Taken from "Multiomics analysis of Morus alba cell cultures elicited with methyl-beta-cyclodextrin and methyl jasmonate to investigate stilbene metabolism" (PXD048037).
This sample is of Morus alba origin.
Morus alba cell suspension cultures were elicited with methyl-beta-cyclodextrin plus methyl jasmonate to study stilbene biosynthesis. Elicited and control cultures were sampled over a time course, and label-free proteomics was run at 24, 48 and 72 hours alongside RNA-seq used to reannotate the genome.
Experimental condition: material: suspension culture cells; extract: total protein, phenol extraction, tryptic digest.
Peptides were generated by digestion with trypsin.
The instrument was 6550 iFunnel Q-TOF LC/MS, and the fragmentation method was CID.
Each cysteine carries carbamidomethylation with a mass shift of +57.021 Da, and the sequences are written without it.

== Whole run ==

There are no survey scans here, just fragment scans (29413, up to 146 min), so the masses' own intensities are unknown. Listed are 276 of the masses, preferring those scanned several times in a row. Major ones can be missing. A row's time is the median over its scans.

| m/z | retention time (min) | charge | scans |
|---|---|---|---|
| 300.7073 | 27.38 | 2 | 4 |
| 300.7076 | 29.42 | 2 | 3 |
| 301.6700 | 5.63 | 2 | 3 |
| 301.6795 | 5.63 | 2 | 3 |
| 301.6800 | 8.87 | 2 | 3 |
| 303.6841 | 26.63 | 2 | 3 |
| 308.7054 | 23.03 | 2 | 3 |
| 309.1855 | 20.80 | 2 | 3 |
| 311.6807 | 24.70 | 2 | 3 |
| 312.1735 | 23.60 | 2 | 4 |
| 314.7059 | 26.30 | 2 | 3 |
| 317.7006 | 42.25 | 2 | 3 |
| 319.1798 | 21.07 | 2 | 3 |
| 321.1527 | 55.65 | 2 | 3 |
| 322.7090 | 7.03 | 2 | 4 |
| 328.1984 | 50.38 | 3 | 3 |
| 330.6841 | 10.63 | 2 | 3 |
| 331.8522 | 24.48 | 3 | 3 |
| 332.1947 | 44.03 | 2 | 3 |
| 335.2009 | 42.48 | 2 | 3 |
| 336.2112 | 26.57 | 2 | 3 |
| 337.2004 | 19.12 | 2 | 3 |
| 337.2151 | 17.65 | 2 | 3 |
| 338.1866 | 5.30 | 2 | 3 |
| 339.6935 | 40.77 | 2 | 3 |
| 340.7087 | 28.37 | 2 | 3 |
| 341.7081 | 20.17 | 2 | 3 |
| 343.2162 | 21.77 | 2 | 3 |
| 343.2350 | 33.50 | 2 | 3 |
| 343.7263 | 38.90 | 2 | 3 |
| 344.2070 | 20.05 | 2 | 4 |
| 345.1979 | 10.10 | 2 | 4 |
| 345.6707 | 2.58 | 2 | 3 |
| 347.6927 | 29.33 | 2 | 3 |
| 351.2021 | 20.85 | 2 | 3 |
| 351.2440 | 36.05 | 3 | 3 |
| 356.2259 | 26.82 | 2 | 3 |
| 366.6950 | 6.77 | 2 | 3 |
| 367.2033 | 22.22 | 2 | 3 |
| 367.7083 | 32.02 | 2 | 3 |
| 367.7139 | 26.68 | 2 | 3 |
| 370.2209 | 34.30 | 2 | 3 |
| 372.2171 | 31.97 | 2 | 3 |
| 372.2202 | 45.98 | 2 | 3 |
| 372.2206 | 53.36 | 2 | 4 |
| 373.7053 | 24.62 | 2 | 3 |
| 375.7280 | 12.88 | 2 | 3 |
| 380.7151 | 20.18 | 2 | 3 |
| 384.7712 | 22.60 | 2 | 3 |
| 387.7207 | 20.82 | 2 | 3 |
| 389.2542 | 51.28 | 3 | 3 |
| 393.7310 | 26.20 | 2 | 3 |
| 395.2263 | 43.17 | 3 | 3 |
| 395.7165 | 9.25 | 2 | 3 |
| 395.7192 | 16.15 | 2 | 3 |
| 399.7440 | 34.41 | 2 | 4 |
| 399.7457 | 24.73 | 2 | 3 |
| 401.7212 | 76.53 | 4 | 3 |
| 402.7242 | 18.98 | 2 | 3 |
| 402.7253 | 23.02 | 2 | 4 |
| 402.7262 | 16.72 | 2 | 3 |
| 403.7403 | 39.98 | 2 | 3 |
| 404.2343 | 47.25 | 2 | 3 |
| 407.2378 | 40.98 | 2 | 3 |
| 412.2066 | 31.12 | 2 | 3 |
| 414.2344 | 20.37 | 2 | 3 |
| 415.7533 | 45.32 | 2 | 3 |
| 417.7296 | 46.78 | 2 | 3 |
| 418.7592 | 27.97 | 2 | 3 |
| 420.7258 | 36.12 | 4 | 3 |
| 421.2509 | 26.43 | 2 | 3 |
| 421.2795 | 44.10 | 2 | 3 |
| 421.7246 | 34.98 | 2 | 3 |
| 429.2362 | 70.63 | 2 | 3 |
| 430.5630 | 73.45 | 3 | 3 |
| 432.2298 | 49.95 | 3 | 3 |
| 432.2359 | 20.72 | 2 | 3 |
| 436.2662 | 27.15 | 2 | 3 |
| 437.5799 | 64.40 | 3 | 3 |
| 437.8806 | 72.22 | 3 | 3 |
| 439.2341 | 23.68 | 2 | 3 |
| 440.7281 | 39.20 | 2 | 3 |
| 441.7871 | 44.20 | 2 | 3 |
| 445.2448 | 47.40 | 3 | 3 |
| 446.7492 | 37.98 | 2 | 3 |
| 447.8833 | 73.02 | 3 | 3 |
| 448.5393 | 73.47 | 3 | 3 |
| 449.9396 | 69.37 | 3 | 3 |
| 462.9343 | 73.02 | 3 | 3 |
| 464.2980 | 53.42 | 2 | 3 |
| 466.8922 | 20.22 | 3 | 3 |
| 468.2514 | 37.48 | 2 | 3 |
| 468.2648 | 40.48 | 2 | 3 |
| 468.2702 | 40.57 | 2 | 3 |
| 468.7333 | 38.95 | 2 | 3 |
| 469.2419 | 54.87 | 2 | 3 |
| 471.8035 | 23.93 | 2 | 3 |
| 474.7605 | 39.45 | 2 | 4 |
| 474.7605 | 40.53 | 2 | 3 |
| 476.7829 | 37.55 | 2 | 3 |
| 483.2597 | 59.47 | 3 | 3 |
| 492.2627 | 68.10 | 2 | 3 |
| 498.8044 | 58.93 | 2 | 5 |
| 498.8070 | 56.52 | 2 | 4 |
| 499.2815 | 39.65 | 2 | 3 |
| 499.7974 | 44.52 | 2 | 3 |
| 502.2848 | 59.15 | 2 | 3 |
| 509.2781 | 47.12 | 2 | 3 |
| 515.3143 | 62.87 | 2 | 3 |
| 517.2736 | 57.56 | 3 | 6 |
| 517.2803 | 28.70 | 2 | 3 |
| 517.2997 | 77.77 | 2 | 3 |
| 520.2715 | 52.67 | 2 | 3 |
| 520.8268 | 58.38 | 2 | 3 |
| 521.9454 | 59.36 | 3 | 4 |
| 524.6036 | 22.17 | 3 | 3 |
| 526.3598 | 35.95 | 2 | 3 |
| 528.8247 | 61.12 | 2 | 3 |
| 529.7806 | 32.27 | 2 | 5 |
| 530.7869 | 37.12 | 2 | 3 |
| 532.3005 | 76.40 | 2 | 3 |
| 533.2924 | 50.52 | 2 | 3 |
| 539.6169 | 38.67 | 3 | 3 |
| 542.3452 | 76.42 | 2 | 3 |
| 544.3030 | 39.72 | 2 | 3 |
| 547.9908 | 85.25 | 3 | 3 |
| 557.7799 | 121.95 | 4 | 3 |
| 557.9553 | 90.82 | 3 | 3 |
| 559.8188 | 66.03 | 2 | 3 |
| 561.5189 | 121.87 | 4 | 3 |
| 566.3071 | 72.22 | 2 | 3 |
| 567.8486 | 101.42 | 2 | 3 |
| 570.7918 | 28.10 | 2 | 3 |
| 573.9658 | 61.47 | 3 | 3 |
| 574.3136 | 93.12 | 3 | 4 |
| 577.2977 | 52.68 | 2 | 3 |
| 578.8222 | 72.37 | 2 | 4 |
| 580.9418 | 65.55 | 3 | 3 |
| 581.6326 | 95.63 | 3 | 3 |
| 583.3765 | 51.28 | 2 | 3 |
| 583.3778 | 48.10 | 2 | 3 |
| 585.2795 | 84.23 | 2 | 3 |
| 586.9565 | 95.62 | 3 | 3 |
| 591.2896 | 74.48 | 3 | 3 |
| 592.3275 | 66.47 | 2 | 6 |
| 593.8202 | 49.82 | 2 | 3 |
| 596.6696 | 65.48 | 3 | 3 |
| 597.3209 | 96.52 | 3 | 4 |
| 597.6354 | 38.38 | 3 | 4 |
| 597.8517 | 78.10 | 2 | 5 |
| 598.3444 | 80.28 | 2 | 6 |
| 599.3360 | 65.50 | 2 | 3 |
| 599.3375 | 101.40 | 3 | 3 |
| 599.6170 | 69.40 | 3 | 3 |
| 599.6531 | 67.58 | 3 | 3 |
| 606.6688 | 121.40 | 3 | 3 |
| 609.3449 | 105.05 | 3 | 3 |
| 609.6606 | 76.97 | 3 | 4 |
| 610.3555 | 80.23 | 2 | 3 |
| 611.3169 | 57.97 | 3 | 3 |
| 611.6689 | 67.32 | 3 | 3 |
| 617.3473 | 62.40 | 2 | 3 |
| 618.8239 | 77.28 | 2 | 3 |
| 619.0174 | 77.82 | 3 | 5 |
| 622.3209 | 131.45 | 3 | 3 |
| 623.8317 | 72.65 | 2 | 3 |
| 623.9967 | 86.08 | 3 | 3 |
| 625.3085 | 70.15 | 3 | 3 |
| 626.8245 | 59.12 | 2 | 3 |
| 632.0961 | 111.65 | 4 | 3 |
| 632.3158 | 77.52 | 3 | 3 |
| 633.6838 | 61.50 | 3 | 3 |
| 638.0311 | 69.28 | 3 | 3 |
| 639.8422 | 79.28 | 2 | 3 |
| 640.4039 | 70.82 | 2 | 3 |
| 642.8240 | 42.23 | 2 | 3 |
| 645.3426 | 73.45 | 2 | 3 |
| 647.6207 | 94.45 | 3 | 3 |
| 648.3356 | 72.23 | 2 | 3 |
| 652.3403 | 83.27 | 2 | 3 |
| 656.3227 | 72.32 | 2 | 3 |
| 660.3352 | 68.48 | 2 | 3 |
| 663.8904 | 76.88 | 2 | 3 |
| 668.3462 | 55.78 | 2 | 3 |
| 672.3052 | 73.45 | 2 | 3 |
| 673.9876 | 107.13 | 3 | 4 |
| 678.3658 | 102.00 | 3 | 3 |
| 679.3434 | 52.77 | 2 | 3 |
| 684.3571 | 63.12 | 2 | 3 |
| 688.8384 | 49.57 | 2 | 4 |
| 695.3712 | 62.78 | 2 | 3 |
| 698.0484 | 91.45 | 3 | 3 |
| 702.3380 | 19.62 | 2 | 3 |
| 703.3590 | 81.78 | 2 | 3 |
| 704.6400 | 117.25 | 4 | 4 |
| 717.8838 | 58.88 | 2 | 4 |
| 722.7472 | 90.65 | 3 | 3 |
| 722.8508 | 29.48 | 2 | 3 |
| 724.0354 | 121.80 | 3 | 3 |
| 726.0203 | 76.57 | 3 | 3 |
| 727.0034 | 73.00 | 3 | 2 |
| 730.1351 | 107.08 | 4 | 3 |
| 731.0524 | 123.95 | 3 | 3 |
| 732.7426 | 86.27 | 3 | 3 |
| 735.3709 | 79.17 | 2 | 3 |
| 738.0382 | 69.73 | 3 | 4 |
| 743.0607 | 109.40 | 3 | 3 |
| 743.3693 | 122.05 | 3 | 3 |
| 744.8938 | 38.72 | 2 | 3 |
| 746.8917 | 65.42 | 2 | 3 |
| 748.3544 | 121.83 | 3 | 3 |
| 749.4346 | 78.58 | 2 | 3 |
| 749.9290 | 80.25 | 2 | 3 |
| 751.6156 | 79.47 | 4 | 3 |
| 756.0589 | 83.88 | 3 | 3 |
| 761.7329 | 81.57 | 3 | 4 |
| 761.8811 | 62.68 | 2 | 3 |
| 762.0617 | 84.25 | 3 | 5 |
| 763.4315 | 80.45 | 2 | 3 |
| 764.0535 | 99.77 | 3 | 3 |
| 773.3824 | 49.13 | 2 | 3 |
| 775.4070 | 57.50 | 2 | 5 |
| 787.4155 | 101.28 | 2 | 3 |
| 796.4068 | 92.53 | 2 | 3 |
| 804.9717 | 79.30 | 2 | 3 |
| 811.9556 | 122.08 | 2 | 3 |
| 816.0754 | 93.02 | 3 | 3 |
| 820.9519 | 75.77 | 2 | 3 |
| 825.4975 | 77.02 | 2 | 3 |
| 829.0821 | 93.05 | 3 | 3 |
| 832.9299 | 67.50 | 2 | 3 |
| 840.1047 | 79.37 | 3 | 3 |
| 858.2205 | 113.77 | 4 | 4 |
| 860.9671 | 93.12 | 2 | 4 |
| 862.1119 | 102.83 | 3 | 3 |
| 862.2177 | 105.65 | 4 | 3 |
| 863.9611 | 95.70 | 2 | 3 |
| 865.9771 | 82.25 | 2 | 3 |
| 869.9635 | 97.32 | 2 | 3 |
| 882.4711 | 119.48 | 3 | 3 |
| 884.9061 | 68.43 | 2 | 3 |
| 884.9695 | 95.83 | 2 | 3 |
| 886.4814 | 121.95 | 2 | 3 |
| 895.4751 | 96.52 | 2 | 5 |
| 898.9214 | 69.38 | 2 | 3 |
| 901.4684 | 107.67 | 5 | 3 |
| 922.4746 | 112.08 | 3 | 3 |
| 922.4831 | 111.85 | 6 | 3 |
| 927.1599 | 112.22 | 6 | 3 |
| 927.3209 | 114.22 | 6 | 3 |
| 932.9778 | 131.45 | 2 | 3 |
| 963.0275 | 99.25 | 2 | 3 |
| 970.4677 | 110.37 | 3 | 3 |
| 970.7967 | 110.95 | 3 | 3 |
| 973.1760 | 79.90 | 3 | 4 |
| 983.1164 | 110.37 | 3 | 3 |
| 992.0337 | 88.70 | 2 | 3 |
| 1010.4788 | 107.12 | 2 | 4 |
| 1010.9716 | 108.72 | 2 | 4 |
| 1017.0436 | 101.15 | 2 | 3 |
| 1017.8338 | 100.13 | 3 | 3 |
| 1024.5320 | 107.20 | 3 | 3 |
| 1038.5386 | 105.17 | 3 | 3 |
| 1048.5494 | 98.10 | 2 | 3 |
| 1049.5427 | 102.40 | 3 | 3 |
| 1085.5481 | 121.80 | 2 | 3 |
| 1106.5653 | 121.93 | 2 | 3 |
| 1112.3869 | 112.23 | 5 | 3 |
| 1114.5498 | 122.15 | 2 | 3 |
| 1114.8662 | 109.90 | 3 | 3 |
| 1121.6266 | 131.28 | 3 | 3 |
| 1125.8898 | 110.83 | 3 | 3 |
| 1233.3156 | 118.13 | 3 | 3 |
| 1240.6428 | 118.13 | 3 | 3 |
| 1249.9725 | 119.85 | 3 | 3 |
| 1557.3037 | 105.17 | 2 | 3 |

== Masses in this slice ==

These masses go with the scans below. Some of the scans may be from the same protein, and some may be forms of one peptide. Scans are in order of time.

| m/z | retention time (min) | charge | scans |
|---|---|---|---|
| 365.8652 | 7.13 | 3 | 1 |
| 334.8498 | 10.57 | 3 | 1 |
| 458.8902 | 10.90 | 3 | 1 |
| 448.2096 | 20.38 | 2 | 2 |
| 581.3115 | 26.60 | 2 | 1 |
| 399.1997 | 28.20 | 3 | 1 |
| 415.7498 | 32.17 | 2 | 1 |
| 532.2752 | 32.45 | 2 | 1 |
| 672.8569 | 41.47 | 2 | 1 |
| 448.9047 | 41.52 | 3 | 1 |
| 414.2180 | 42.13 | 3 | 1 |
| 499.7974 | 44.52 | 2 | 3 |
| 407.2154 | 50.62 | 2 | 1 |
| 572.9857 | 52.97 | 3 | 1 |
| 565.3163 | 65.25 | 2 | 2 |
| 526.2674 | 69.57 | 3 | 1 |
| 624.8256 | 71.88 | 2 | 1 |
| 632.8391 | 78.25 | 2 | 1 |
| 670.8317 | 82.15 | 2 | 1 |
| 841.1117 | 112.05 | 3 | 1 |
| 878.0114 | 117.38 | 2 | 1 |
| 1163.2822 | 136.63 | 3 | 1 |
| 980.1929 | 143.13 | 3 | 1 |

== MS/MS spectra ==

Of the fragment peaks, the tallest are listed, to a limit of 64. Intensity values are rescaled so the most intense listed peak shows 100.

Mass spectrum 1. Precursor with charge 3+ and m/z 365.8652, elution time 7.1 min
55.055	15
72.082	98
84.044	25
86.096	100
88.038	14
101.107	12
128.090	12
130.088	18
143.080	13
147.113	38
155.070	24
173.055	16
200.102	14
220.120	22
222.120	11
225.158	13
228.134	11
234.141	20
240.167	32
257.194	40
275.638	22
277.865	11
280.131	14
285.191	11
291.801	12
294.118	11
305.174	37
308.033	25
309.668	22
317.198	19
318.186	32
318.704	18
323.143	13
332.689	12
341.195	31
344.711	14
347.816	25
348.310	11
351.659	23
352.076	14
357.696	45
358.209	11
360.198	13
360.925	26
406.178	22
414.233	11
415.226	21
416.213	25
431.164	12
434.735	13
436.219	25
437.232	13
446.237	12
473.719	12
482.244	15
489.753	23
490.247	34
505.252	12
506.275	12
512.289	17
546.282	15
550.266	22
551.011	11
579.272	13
Plausible peptides:
- VQHANIQASK [moderate]
From: T-complex protein 1 subunit gamma (L484_020407, W9RFH2, Morus notabilis), if the peptide is right
Peak labels:
  72.082 imm. V
  84.044 imm. Q-NH3
  86.096 imm. L/I
  101.107 imm. K
  130.088 y1-NH3
  147.113 y1
  228.134 b2
  234.141 y2
  275.638 b5^2+
  323.143 internal-HAN
  357.696 y7-NH3^2+
  360.198 precursor-NH3^3+
  415.226 y4-H2O
  416.213 y4-NH3
  434.735 y8^2+
  489.753 y9-H2O^2+
  490.247 y9-NH3^2+
  550.266 b5

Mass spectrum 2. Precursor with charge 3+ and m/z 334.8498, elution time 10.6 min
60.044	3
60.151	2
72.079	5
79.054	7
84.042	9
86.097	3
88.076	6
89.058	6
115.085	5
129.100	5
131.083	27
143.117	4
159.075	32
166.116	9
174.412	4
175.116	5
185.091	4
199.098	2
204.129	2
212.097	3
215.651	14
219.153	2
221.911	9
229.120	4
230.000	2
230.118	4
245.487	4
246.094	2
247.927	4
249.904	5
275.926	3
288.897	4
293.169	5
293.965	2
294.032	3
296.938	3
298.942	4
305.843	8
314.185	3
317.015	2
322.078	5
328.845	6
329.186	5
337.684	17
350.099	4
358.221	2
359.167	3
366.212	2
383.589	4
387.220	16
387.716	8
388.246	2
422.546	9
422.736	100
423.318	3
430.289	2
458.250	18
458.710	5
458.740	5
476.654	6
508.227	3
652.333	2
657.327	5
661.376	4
Plausible peptides:
- SAAVEDVRR [very high]
From: 2-keto-3-deoxy-L-rhamnonate aldolase (L484_001702, W9QTL7, Morus notabilis)
Peak labels:
  60.044 a1
  72.079 imm. V
  131.083 a2
  159.075 b2
  166.116 y2^2+
  175.116 y1
  215.651 y3^2+
  229.120 internal-VE
  230.118 b3
  328.845 precursor-H2O^3+
  329.186 b4
  337.684 y5^2+
  387.220 y6^2+
  422.736 y7^2+
  430.289 y3
  458.250 y8^2+
  657.327 y5-NH3

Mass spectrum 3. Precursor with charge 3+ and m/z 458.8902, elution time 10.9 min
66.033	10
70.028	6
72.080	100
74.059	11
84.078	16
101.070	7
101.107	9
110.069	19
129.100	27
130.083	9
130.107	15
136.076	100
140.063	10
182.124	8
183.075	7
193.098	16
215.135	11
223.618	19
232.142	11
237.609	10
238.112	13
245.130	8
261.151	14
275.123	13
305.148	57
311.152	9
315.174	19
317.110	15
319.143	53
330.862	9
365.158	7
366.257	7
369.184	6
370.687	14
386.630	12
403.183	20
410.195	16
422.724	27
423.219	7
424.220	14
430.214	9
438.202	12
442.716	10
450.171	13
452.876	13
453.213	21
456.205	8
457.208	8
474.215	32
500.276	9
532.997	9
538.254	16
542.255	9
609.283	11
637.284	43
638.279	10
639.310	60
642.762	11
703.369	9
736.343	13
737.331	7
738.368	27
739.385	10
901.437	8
Plausible peptides:
- HHQAYVTNYNK [very high]
From: Superoxide dismutase (L484_011225, W9RUJ9, Morus notabilis)
Peak labels:
  72.080 imm. V
  74.059 y1^2+
  101.070 imm. Q
  101.107 imm. K
  110.069 imm. H
  129.100 y1-H2O
  130.083 y1-NH3
  136.076 imm. Y
  237.609 b4^2+
  261.151 y2
  275.123 b2
  311.152 y5-H2O^2+
  319.143 b5^2+
  403.183 b3
  410.195 b7-H2O^2+
  424.220 y3
  442.716 y7-NH3^2+
  452.876 precursor-H2O^3+
  453.213 precursor-NH3^3+
  456.205 b4-H2O
  474.215 b4
  538.254 y4
  542.255 y9-NH3^2+
  609.283 a5
  637.284 b5
  639.310 y5
  736.343 b6
  738.368 y6
  901.437 y7

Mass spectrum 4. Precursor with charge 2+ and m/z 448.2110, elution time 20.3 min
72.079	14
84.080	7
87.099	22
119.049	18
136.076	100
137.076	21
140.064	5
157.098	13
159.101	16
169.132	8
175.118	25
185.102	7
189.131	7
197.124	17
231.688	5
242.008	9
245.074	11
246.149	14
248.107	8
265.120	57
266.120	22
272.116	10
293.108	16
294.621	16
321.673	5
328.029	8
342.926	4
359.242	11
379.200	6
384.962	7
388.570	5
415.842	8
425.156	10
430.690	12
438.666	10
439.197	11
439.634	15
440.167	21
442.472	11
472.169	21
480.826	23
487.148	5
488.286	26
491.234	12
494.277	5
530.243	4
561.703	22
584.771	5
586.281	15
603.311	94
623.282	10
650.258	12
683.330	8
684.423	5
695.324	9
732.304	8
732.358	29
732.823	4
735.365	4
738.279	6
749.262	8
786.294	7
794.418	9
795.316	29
Plausible peptides: unidentified

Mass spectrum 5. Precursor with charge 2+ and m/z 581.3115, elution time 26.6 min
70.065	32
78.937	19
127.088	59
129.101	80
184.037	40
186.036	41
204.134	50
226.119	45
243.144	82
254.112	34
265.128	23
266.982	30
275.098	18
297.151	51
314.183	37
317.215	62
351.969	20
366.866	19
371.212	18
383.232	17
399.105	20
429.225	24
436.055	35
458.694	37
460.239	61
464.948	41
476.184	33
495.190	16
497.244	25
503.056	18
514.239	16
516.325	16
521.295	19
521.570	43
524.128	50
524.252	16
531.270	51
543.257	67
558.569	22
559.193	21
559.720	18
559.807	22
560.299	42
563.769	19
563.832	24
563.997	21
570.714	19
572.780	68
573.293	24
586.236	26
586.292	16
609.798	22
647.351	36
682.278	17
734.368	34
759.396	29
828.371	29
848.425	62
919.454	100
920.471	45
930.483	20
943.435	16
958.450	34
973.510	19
Plausible peptides:
- AK(carb)ANSMAQLGK [high]
From: Fructose-bisphosphate aldolase (L484_025843, W9R2N5, Morus notabilis)
Peak labels:
  129.101 y1-H2O
  204.134 y2
  226.119 b2-NH3
  243.144 b2
  297.151 b3-NH3
  314.183 b3
  317.215 y3
  460.239 y9^2+
  497.244 b5-H2O
  647.351 y6
  828.371 b8-NH3
  848.425 y8
  919.454 y9

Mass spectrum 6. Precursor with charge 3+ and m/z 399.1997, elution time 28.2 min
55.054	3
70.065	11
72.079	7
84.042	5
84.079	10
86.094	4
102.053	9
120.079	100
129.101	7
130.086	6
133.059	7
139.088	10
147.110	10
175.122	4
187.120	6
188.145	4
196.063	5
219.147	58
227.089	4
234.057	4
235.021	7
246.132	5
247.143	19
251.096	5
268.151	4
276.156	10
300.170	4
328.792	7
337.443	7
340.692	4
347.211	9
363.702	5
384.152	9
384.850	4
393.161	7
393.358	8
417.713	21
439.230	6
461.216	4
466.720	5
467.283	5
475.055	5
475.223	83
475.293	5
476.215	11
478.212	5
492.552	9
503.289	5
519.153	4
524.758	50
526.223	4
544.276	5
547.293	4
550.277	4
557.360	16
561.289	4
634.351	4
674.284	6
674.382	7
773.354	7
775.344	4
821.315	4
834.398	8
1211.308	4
Plausible peptides:
- FVDCLREEK [very high]
From: Fructose-bisphosphate aldolase (L484_025843, W9R2N5, Morus notabilis)
Peak labels:
  72.079 imm. V
  86.094 imm. L/I
  120.079 imm. F
  129.101 y1-H2O
  130.086 y1-NH3
  219.147 a2
  247.143 b2
  276.156 y2
  417.713 y6^2+
  475.223 y7^2+
  524.758 y8^2+
  544.276 y4-NH3
  561.289 y4
  674.382 y5
  834.398 y6

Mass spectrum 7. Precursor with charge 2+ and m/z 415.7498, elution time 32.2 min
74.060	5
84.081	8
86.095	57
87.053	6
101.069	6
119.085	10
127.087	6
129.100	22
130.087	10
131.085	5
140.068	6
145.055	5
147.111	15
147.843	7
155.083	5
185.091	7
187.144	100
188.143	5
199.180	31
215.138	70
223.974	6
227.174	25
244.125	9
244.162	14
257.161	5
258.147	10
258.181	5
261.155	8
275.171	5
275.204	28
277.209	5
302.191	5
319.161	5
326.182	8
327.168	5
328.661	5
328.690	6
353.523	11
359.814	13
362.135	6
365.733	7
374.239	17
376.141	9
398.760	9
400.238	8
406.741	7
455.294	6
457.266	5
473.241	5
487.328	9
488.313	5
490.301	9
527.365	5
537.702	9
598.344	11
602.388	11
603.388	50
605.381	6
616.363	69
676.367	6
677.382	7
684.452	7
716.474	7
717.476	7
Plausible peptides:
- TLEIVQK [high]
From: Delta(3,5)-Delta(2,4)-dienoyl-CoA isomerase (L484_017491, W9QLC1, Morus notabilis)
Peak labels:
  74.060 a1
  84.081 imm. K-NH3
  86.095 imm. L/I
  101.069 imm. Q
  130.087 y1-NH3
  147.111 y1
  187.144 a2
  215.138 b2
  244.162 y4^2+
  257.161 y2-H2O
  258.147 y2-NH3
  275.171 y2
  374.239 y3
  406.741 precursor-H2O^2+
  457.266 b4
  487.328 y4
  598.344 y5-H2O
  616.363 y5

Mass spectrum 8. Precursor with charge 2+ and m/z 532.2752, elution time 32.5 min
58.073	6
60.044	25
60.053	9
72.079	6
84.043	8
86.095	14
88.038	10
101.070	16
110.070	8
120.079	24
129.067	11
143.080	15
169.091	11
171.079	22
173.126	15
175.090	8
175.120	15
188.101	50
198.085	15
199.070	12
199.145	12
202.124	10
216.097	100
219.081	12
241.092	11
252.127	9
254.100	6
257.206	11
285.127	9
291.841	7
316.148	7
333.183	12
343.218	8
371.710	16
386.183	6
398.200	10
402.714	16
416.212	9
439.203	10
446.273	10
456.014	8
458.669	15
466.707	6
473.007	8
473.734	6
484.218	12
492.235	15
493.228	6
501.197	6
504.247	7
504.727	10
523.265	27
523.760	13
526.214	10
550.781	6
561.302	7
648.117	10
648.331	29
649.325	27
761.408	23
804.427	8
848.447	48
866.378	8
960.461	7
Plausible peptides:
- NTSLSDLSAR [very high]
From: PB1 domain-containing protein (L484_017330, W9RRN1, Morus notabilis)
Peak labels:
  60.044 imm. S
  86.095 imm. L/I
  88.038 imm. D
  175.120 y1
  188.101 a2
  198.085 b2-H2O
  199.070 b2-NH3
  216.097 b2
  316.148 internal-LSD
  333.183 y3
  398.200 b4-H2O
  416.212 b4
  446.273 y4
  523.265 precursor-H2O^2+
  523.760 precursor-NH3^2+
  561.302 y5
  648.331 y6
  761.408 y7
  848.447 y8

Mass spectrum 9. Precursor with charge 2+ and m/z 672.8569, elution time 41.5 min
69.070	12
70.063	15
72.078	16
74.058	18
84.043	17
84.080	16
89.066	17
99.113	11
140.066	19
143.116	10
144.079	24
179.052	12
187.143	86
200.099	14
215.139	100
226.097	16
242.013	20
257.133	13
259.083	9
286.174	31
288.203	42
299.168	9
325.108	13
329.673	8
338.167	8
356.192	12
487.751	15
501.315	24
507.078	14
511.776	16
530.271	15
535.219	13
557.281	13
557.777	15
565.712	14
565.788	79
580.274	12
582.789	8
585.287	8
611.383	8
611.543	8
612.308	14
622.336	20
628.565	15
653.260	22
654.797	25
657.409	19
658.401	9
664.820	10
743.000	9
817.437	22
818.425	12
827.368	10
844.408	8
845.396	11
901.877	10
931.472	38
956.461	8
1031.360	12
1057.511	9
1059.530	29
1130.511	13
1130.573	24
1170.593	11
Plausible peptides:
- TLAQNCGVNVIR [very high]
From: T-complex protein 1 subunit gamma (L484_020407, W9RFH2, Morus notabilis)
Peak labels:
  72.078 imm. V
  84.043 imm. Q-NH3
  187.143 a2
  215.139 b2
  286.174 b3
  288.203 y2
  501.315 y4
  530.271 y9^2+
  557.281 y10-NH3^2+
  557.777 y10-NH3^2+ 13C
  565.788 y10^2+
  622.336 y11^2+
  657.409 y6
  817.437 y7
  827.368 b8-NH3
  844.408 b8
  931.472 y8
  1057.511 b10
  1059.530 y9
  1130.573 y10
  1170.593 b11

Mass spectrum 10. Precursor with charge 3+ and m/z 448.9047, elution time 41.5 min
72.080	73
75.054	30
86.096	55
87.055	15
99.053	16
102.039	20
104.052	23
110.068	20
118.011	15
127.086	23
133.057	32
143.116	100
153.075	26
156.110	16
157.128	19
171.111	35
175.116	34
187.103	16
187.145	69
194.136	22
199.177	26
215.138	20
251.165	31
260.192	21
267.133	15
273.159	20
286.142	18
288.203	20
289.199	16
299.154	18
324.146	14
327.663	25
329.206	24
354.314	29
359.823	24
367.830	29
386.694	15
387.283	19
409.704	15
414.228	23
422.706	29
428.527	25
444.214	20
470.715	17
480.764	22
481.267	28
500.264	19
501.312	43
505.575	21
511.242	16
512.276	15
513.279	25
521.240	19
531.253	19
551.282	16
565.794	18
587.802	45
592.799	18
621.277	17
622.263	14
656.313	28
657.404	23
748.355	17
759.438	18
The same neutral mass as scan 9, in a different charge state and at about the same time. Shared peaks include scan 9's b2, y2, y4, y6 and y10^2+.
Plausible peptides:
- TLAQNCGVNVIR [very high]
From: T-complex protein 1 subunit gamma (L484_020407, W9RFH2, Morus notabilis)
Peak labels:
  72.080 imm. V
  86.096 imm. L/I
  87.055 imm. N
  175.116 y1
  187.145 a2
  194.136 y3^2+
  215.138 b2
  251.165 y4^2+
  288.203 y2
  329.206 y6^2+
  414.228 b4
  501.312 y4
  511.242 b5-NH3
  565.794 y10^2+
  657.404 y6

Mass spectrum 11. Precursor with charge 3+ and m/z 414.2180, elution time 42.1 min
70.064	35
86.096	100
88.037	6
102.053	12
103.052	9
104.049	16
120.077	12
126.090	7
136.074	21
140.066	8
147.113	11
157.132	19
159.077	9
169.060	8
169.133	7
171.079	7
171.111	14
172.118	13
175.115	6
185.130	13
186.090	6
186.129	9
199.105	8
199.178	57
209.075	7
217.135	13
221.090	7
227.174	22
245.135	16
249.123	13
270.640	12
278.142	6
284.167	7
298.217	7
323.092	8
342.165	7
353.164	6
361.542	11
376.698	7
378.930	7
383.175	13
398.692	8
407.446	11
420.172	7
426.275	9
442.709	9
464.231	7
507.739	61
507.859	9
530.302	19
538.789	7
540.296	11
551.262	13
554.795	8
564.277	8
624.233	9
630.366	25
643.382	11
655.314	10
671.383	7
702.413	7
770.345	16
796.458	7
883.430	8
Plausible peptides:
- LIMLDDAGQHK [very high]
From: T-complex protein 1 subunit gamma (L484_020407, W9RFH2, Morus notabilis)
Peak labels:
  86.096 imm. L/I
  147.113 y1
  199.178 a2
  227.174 b2
  284.167 y2
  507.739 y9^2+
  540.296 y5
  564.277 y10^2+
  655.314 y6
  770.345 y7
  883.430 y8

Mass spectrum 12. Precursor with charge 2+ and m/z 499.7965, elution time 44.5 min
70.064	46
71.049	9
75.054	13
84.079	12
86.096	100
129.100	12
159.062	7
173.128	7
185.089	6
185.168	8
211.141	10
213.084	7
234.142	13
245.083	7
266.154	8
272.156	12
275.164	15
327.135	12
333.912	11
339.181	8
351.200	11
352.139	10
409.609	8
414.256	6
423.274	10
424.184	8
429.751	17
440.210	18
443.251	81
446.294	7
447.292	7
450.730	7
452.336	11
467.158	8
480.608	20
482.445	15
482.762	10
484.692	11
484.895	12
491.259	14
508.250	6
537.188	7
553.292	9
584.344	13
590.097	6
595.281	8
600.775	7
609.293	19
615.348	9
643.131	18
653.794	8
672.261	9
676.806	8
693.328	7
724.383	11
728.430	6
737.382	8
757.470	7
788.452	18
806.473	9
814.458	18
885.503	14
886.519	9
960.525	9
Plausible peptides:
- IPDNIIVSK [very high]
From: DNA repair RAD52-like protein (L484_004699, W9SHJ2, Morus notabilis)
Peak labels:
  70.064 imm. P
  84.079 imm. K-NH3
  86.096 imm. L/I
  129.100 y1-H2O
  211.141 b2
  234.142 y2
  440.210 b4
  443.251 y8^2+
  446.294 y4
  553.292 b5
  788.452 y7
  885.503 y8

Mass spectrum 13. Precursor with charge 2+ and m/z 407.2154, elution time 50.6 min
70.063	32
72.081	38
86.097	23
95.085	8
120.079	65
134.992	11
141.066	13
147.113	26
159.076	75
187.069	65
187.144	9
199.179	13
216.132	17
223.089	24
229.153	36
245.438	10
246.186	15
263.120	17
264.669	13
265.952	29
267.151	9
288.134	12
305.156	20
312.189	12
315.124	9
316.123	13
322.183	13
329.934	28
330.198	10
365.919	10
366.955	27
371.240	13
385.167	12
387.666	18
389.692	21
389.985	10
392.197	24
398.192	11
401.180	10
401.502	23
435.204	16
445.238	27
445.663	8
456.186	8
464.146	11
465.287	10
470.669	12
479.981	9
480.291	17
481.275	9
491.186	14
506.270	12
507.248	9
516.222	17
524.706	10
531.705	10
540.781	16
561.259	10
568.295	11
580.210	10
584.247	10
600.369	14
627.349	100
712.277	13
Plausible peptides:
- DAFFSVK [moderate]
From: Delta(3,5)-Delta(2,4)-dienoyl-CoA isomerase (L484_017491, W9QLC1, Morus notabilis), if the peptide is right
Peak labels:
  72.081 imm. V
  120.079 imm. F
  147.113 y1
  159.076 a2
  187.069 b2
  229.153 y2-NH3
  246.186 y2
  480.291 y4
  627.349 y5

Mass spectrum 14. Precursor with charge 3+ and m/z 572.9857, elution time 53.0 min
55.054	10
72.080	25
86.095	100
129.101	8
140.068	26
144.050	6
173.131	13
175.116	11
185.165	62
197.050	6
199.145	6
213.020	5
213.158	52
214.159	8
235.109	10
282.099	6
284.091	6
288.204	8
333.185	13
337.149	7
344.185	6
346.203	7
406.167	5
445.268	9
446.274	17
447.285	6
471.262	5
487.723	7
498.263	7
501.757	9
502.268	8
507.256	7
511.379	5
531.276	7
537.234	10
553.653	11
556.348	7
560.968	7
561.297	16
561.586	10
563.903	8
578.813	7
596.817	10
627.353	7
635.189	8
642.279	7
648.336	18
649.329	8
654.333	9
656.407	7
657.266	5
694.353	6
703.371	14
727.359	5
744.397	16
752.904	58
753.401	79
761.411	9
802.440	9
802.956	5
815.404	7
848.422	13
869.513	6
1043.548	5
Against scan 8, this peptide measures about 653.40 Da heavier. Recurring here: that scan's y1, y3, y4, y5, y6 and y7. Shifted by that mass: scan 8's b2 to 869.513 (b8 here).
Plausible peptides:
- IVVVDKNTSLSDLSAR [very high]
From: PB1 domain-containing protein (L484_017330, W9RRN1, Morus notabilis)
Peak labels:
  72.080 imm. V
  86.095 imm. L/I
  175.116 y1
  185.165 a2
  199.145 internal-VV
  213.158 b2
  214.159 b2 13C
  333.185 y3
  446.274 y4
  502.268 y14^3+
  561.297 y5
  627.353 b12-H2O^2+
  648.336 y6
  694.353 y13-H2O^2+
  703.371 y13^2+
  744.397 y7-NH3
  752.904 y14^2+
  753.401 y14^2+ 13C
  761.411 y7
  802.440 y15^2+
  869.513 b8

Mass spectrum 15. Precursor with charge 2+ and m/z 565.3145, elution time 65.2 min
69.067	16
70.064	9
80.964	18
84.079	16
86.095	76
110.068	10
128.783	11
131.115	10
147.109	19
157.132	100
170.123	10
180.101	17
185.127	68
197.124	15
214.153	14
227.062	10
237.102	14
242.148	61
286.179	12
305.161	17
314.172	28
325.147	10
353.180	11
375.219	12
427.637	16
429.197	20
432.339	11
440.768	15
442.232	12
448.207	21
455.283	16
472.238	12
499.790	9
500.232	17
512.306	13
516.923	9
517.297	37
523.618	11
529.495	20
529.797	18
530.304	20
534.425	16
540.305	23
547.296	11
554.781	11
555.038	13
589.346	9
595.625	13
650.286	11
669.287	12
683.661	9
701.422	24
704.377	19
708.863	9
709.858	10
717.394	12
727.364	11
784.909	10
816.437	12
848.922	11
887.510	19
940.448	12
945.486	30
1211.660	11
Plausible peptides:
- ALEDAIAALDK [high]
From: T-complex protein 1 subunit gamma (L484_020407, W9RFH2, Morus notabilis)
Peak labels:
  84.079 imm. K-NH3
  86.095 imm. L/I
  157.132 a2
  185.127 b2
  286.179 a3
  314.172 b3
  375.219 y3
  429.197 b4
  472.238 a5
  500.232 b5
  517.297 y5
  529.797 y10^2+
  701.422 y7
  816.437 y8
  945.486 y9

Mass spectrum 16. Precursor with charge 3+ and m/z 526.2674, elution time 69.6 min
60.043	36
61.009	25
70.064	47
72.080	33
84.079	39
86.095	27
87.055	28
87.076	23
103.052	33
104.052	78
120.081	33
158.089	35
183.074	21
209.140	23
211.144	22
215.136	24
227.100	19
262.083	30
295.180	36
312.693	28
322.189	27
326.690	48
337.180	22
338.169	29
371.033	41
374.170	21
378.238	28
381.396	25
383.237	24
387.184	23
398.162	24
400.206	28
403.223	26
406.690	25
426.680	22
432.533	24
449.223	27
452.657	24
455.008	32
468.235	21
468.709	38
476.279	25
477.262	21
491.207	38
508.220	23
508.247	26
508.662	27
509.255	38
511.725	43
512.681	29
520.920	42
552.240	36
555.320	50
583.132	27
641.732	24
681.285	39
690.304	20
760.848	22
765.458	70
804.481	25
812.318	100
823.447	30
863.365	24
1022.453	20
Plausible peptides:
- LRDGLPLMEDDFR [very high]
From: UDP-glucuronate decarboxylase (L484_026338, W9R8F1, Morus notabilis)
Peak labels:
  70.064 imm. P
  86.095 imm. L/I
  104.052 imm. M
  120.081 imm. F
  158.089 y1-NH3
  322.189 y2
  326.690 b6^2+
  374.170 internal-LME
  383.237 b7^2+
  511.725 y8^2+
  552.240 y4
  555.320 b5
  681.285 y5
  765.458 b7
  812.318 y6
  1022.453 y8

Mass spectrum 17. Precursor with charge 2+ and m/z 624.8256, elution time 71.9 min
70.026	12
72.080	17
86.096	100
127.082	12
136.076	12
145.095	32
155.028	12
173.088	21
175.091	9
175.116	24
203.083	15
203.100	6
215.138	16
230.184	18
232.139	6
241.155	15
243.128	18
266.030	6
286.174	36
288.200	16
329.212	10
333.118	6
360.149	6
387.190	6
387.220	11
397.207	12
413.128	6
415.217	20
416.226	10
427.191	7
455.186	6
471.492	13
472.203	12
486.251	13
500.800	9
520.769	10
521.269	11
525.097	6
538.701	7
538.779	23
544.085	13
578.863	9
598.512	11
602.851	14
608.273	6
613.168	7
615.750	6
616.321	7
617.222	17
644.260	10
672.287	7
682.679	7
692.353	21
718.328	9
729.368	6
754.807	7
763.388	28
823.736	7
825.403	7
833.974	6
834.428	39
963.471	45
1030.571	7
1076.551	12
Plausible peptides:
- TAIEAACMLLR [very high]
From: T-complex protein 1 subunit gamma (L484_020407, W9RFH2, Morus notabilis)
Peak labels:
  86.096 imm. L/I
  145.095 a2
  175.116 y1
  286.174 b3
  288.200 y2
  387.220 a4
  397.207 b4-H2O
  415.217 b4
  486.251 b5
  538.779 y9^2+
  692.353 y5
  763.388 y6
  834.428 y7
  963.471 y8
  1076.551 y9

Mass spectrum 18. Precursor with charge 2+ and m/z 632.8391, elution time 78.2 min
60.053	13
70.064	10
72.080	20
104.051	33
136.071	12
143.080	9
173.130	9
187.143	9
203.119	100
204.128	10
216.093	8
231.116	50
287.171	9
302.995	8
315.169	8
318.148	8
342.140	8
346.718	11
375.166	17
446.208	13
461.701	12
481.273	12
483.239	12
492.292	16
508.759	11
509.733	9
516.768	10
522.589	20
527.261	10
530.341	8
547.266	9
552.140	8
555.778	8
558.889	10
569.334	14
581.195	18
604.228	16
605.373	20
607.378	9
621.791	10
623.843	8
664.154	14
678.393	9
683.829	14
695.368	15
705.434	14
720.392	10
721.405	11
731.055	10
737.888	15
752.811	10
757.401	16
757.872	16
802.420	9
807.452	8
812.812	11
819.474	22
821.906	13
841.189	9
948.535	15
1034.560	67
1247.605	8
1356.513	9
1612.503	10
Plausible peptides:
- MVSGAVD(me)VGLFR [high]
From: 2-keto-3-deoxy-L-rhamnonate aldolase (L484_001702, W9QTL7, Morus notabilis)
Peak labels:
  72.080 imm. V
  104.051 imm. M
  203.119 a2
  231.116 b2
  318.148 b3
  375.166 b4
  446.208 b5
  492.292 y4
  527.261 b6-H2O
  623.843 precursor-H2O^2+
  720.392 y6
  819.474 y7
  1034.560 y10

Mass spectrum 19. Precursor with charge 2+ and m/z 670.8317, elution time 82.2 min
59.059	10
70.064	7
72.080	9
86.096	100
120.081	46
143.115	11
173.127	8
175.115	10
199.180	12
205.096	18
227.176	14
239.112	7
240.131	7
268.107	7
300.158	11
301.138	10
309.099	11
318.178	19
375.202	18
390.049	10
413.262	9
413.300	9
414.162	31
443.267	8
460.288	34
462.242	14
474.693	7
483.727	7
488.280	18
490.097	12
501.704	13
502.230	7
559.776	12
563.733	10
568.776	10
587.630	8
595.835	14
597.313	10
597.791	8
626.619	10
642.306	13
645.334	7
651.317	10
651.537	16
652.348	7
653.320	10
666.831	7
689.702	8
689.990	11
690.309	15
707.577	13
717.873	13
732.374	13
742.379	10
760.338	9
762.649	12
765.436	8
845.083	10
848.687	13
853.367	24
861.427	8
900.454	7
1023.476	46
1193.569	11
Plausible peptides:
- FGLGLYLYHEE [very high]
From: DNA repair RAD52-like protein (L484_004699, W9SHJ2, Morus notabilis)
Peak labels:
  86.096 imm. L/I
  120.081 imm. F
  205.096 b2
  318.178 b3
  375.202 b4
  414.162 y3
  460.288 a5
  483.727 y7^2+
  488.280 b5
  559.776 y9-H2O^2+
  568.776 y9^2+
  597.313 b10^2+
  690.309 y5
  853.367 y6
  1023.476 y8
  1193.569 y10

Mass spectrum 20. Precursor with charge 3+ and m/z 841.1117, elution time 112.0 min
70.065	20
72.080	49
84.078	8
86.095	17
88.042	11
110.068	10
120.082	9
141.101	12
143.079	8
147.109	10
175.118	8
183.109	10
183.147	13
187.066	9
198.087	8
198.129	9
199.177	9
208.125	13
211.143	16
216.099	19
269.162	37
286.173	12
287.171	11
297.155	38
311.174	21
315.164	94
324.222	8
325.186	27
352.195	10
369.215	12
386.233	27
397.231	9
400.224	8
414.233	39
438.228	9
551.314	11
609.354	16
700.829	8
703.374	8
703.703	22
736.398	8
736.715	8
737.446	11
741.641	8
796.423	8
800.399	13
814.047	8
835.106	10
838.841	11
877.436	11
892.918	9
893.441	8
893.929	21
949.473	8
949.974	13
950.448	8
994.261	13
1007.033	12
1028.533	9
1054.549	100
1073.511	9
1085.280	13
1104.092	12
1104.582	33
Plausible peptides:
- GASVVPLLGIDVWEHAYYLQYK [high]
From: Superoxide dismutase (L484_011225, W9RUJ9, Morus notabilis)
Peak labels:
  70.065 imm. P
  72.080 imm. V
  86.095 imm. L/I
  110.068 imm. H
  147.109 y1
  183.147 internal-PL-CO
  198.087 b3-H2O
  211.143 internal-PL
  216.099 b3
  286.173 internal-SVV
  287.171 a4
  297.155 b4-H2O
  315.164 b4
  414.233 b5
  438.228 y3
  551.314 y4
  609.354 internal-PLLGID
  700.829 y10^2+
  737.446 b8
  835.106 precursor-H2O^3+
  877.436 y6
  892.918 y14^2+
  949.473 y15^2+
  949.974 y15^2+ 13C
  1054.549 y17^2+
  1104.092 y18^2+

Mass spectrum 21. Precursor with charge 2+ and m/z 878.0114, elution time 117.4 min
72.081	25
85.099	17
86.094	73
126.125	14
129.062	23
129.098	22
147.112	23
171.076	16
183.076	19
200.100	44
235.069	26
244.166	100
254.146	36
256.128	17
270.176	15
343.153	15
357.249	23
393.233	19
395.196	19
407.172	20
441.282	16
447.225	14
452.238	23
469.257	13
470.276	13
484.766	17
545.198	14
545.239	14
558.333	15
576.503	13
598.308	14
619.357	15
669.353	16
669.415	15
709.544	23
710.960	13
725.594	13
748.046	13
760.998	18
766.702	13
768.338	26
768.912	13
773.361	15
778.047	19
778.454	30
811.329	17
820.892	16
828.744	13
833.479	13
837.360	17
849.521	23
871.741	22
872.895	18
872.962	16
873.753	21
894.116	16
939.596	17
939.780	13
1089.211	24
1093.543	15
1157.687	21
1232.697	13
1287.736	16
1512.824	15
Plausible peptides:
- AQLGVEAFADALLVIPK [high]
From: T-complex protein 1 subunit zeta (L484_008659, W9SBA0, Morus notabilis)
Peak labels:
  72.081 imm. V
  86.094 imm. L/I
  147.112 y1
  183.076 b2-NH3
  200.100 b2
  244.166 y2
  357.249 y3
  447.225 internal-VEAF
  598.308 b6
  669.353 b7
  778.454 y15^2+
  833.479 y16-H2O^2+
  939.596 y9
  1157.687 y11

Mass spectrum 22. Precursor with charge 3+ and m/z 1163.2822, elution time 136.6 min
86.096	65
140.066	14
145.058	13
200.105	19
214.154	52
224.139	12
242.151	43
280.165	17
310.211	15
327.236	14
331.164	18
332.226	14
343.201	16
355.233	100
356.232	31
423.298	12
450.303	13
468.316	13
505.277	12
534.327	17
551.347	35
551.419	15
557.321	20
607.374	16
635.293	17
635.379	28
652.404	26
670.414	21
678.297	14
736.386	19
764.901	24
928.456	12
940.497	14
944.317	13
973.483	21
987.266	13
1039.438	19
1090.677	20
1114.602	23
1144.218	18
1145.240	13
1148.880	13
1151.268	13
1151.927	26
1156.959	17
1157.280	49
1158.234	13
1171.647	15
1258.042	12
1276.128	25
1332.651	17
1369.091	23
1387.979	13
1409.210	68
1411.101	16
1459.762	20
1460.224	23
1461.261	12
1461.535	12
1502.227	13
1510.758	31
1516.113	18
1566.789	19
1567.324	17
Plausible peptides:
- QLLLTTPGLGEYISGAILFEETLYQSTTDGKK via the M+1 peak [low]
From: Fructose-bisphosphate aldolase (L484_025843, W9R2N5, Morus notabilis), if the peptide is right
Peak labels:
  86.096 imm. L/I
  214.154 a2
  224.139 b2-H2O
  242.151 b2
  327.236 a3
  332.226 y3
  355.233 b3
  450.303 b4-H2O
  468.316 b4
  551.347 b5-H2O
  652.404 b6-H2O
  670.414 b6
  736.386 y7
  928.456 y16-NH3^2+
  1156.959 precursor-H2O^3+
  1157.280 precursor-NH3^3+
  1409.210 y26^2+
  1459.762 y27^2+
  1566.789 y29^2+

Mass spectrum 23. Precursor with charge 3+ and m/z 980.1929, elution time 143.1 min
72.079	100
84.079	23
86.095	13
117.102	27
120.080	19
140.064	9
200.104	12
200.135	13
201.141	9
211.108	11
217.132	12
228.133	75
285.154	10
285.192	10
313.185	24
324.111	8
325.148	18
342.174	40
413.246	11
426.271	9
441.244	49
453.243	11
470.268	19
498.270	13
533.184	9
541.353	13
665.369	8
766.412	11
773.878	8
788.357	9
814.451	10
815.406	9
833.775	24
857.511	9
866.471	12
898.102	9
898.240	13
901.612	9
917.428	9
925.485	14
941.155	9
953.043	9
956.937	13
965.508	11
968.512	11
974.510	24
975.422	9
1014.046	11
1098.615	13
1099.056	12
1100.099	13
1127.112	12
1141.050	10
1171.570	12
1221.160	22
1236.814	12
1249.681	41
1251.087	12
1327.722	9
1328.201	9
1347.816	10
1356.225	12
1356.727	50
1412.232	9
Plausible peptides:
- VQGGVGPFGLLTLASEKLEEFTPVFFR [high]
From: Beta-fructofuranosidase, insoluble isoenzyme 1 (L484_019157, W9QUN2, Morus notabilis)
Peak labels:
  72.079 imm. V
  84.079 imm. K-NH3
  86.095 imm. L/I
  120.080 imm. F
  211.108 b2-NH3
  228.133 b2
  285.154 b3
  325.148 b4-NH3
  342.174 b4
  413.246 a5
  441.244 b5
  470.268 a6
  498.270 b6
  665.369 y5
  766.412 y6
  974.510 precursor-NH3^3+
  1014.046 y17^2+
  1171.570 y9
  1221.160 y21^2+
  1249.681 y22^2+
  1327.722 y24^2+
  1356.225 y25^2+

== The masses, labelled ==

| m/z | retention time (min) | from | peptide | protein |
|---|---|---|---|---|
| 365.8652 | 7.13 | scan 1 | VQHANIQASK (uncertain) | T-complex protein 1 subunit gamma (W9RFH2), if the peptide is right |
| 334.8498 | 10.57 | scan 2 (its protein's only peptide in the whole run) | SAAVEDVRR | 2-keto-3-deoxy-L-rhamnonate aldolase (W9QTL7) (rests on one peptide) |
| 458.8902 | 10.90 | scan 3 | HHQAYVTNYNK | Superoxide dismutase (W9RUJ9) |
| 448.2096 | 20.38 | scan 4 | unknown | - |
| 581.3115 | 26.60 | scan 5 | AK(carb)ANSMAQLGK | Fructose-bisphosphate aldolase (W9R2N5) |
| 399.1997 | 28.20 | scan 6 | FVDCLREEK | Fructose-bisphosphate aldolase (W9R2N5) |
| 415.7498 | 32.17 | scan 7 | TLEIVQK | Delta(3,5)-Delta(2,4)-dienoyl-CoA isomerase (W9QLC1) |
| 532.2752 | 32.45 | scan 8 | NTSLSDLSAR | PB1 domain-containing protein (W9RRN1) |
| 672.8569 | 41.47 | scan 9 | TLAQNCGVNVIR | T-complex protein 1 subunit gamma (W9RFH2) |
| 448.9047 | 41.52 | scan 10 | TLAQNCGVNVIR | T-complex protein 1 subunit gamma (W9RFH2) |
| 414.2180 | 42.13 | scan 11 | LIMLDDAGQHK | T-complex protein 1 subunit gamma (W9RFH2) |
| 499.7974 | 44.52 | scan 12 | IPDNIIVSK | DNA repair RAD52-like protein (W9SHJ2) |
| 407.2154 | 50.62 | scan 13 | DAFFSVK (uncertain) | Delta(3,5)-Delta(2,4)-dienoyl-CoA isomerase (W9QLC1), if the peptide is right |
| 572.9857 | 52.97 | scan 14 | IVVVDKNTSLSDLSAR | PB1 domain-containing protein (W9RRN1) |
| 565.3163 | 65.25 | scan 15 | ALEDAIAALDK | T-complex protein 1 subunit gamma (W9RFH2) |
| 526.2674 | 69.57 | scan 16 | LRDGLPLMEDDFR | UDP-glucuronate decarboxylase (W9R8F1) |
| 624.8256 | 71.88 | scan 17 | TAIEAACMLLR | T-complex protein 1 subunit gamma (W9RFH2) |
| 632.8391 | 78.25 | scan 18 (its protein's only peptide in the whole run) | MVSGAVD(me)VGLFR | 2-keto-3-deoxy-L-rhamnonate aldolase (W9QTL7) (rests on one peptide) |
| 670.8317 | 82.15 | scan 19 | FGLGLYLYHEE | DNA repair RAD52-like protein (W9SHJ2) |
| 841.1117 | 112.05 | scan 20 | GASVVPLLGIDVWEHAYYLQYK | Superoxide dismutase (W9RUJ9) |
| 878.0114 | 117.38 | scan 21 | AQLGVEAFADALLVIPK | T-complex protein 1 subunit zeta (W9SBA0) |
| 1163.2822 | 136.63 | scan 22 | QLLLTTPGLGEYISGAILFEETLYQSTTDGKK via the M+1 peak (uncertain) | Fructose-bisphosphate aldolase (W9R2N5), if the peptide is right |
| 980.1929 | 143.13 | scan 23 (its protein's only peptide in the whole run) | VQGGVGPFGLLTLASEKLEEFTPVFFR | Beta-fructofuranosidase, insoluble isoenzyme 1 (W9QUN2) (rests on one peptide) |

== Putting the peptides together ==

- Scans 2 and 18: 2 peptides of 2-keto-3-deoxy-L-rhamnonate aldolase (L484_001702, W9QTL7, Morus notabilis). These scans cover residues 317-337 of its 364 residues.
- Scans 3 and 20: 2 peptides of Superoxide dismutase (L484_011225, W9RUJ9, Morus notabilis). These scans cover residues 58-68 and 181-202 of its 232 residues.
- Scans 5 and 6: 2 peptides of Fructose-bisphosphate aldolase (L484_025843, W9R2N5, Morus notabilis). These scans cover residues 124-132 and 359-369 of its 390 residues. Scan 22 may belong here too.
- Scans 8 and 14: 2 peptides of PB1 domain-containing protein (L484_017330, W9RRN1, Morus notabilis). These scans cover residues 92-107 of its 742 residues.
- Scans 9, 10, 11, 15 and 17: 4 peptides of T-complex protein 1 subunit gamma (L484_020407, W9RFH2, Morus notabilis). These scans cover residues 773-783, 933-943, 1256-1267 and 1314-1324 of its 1362 residues. Scan 1 may belong here too.
- Scans 12 and 19: 2 peptides of DNA repair RAD52-like protein (L484_004699, W9SHJ2, Morus notabilis). These scans cover residues 106-114 and 203-213 of its 214 residues.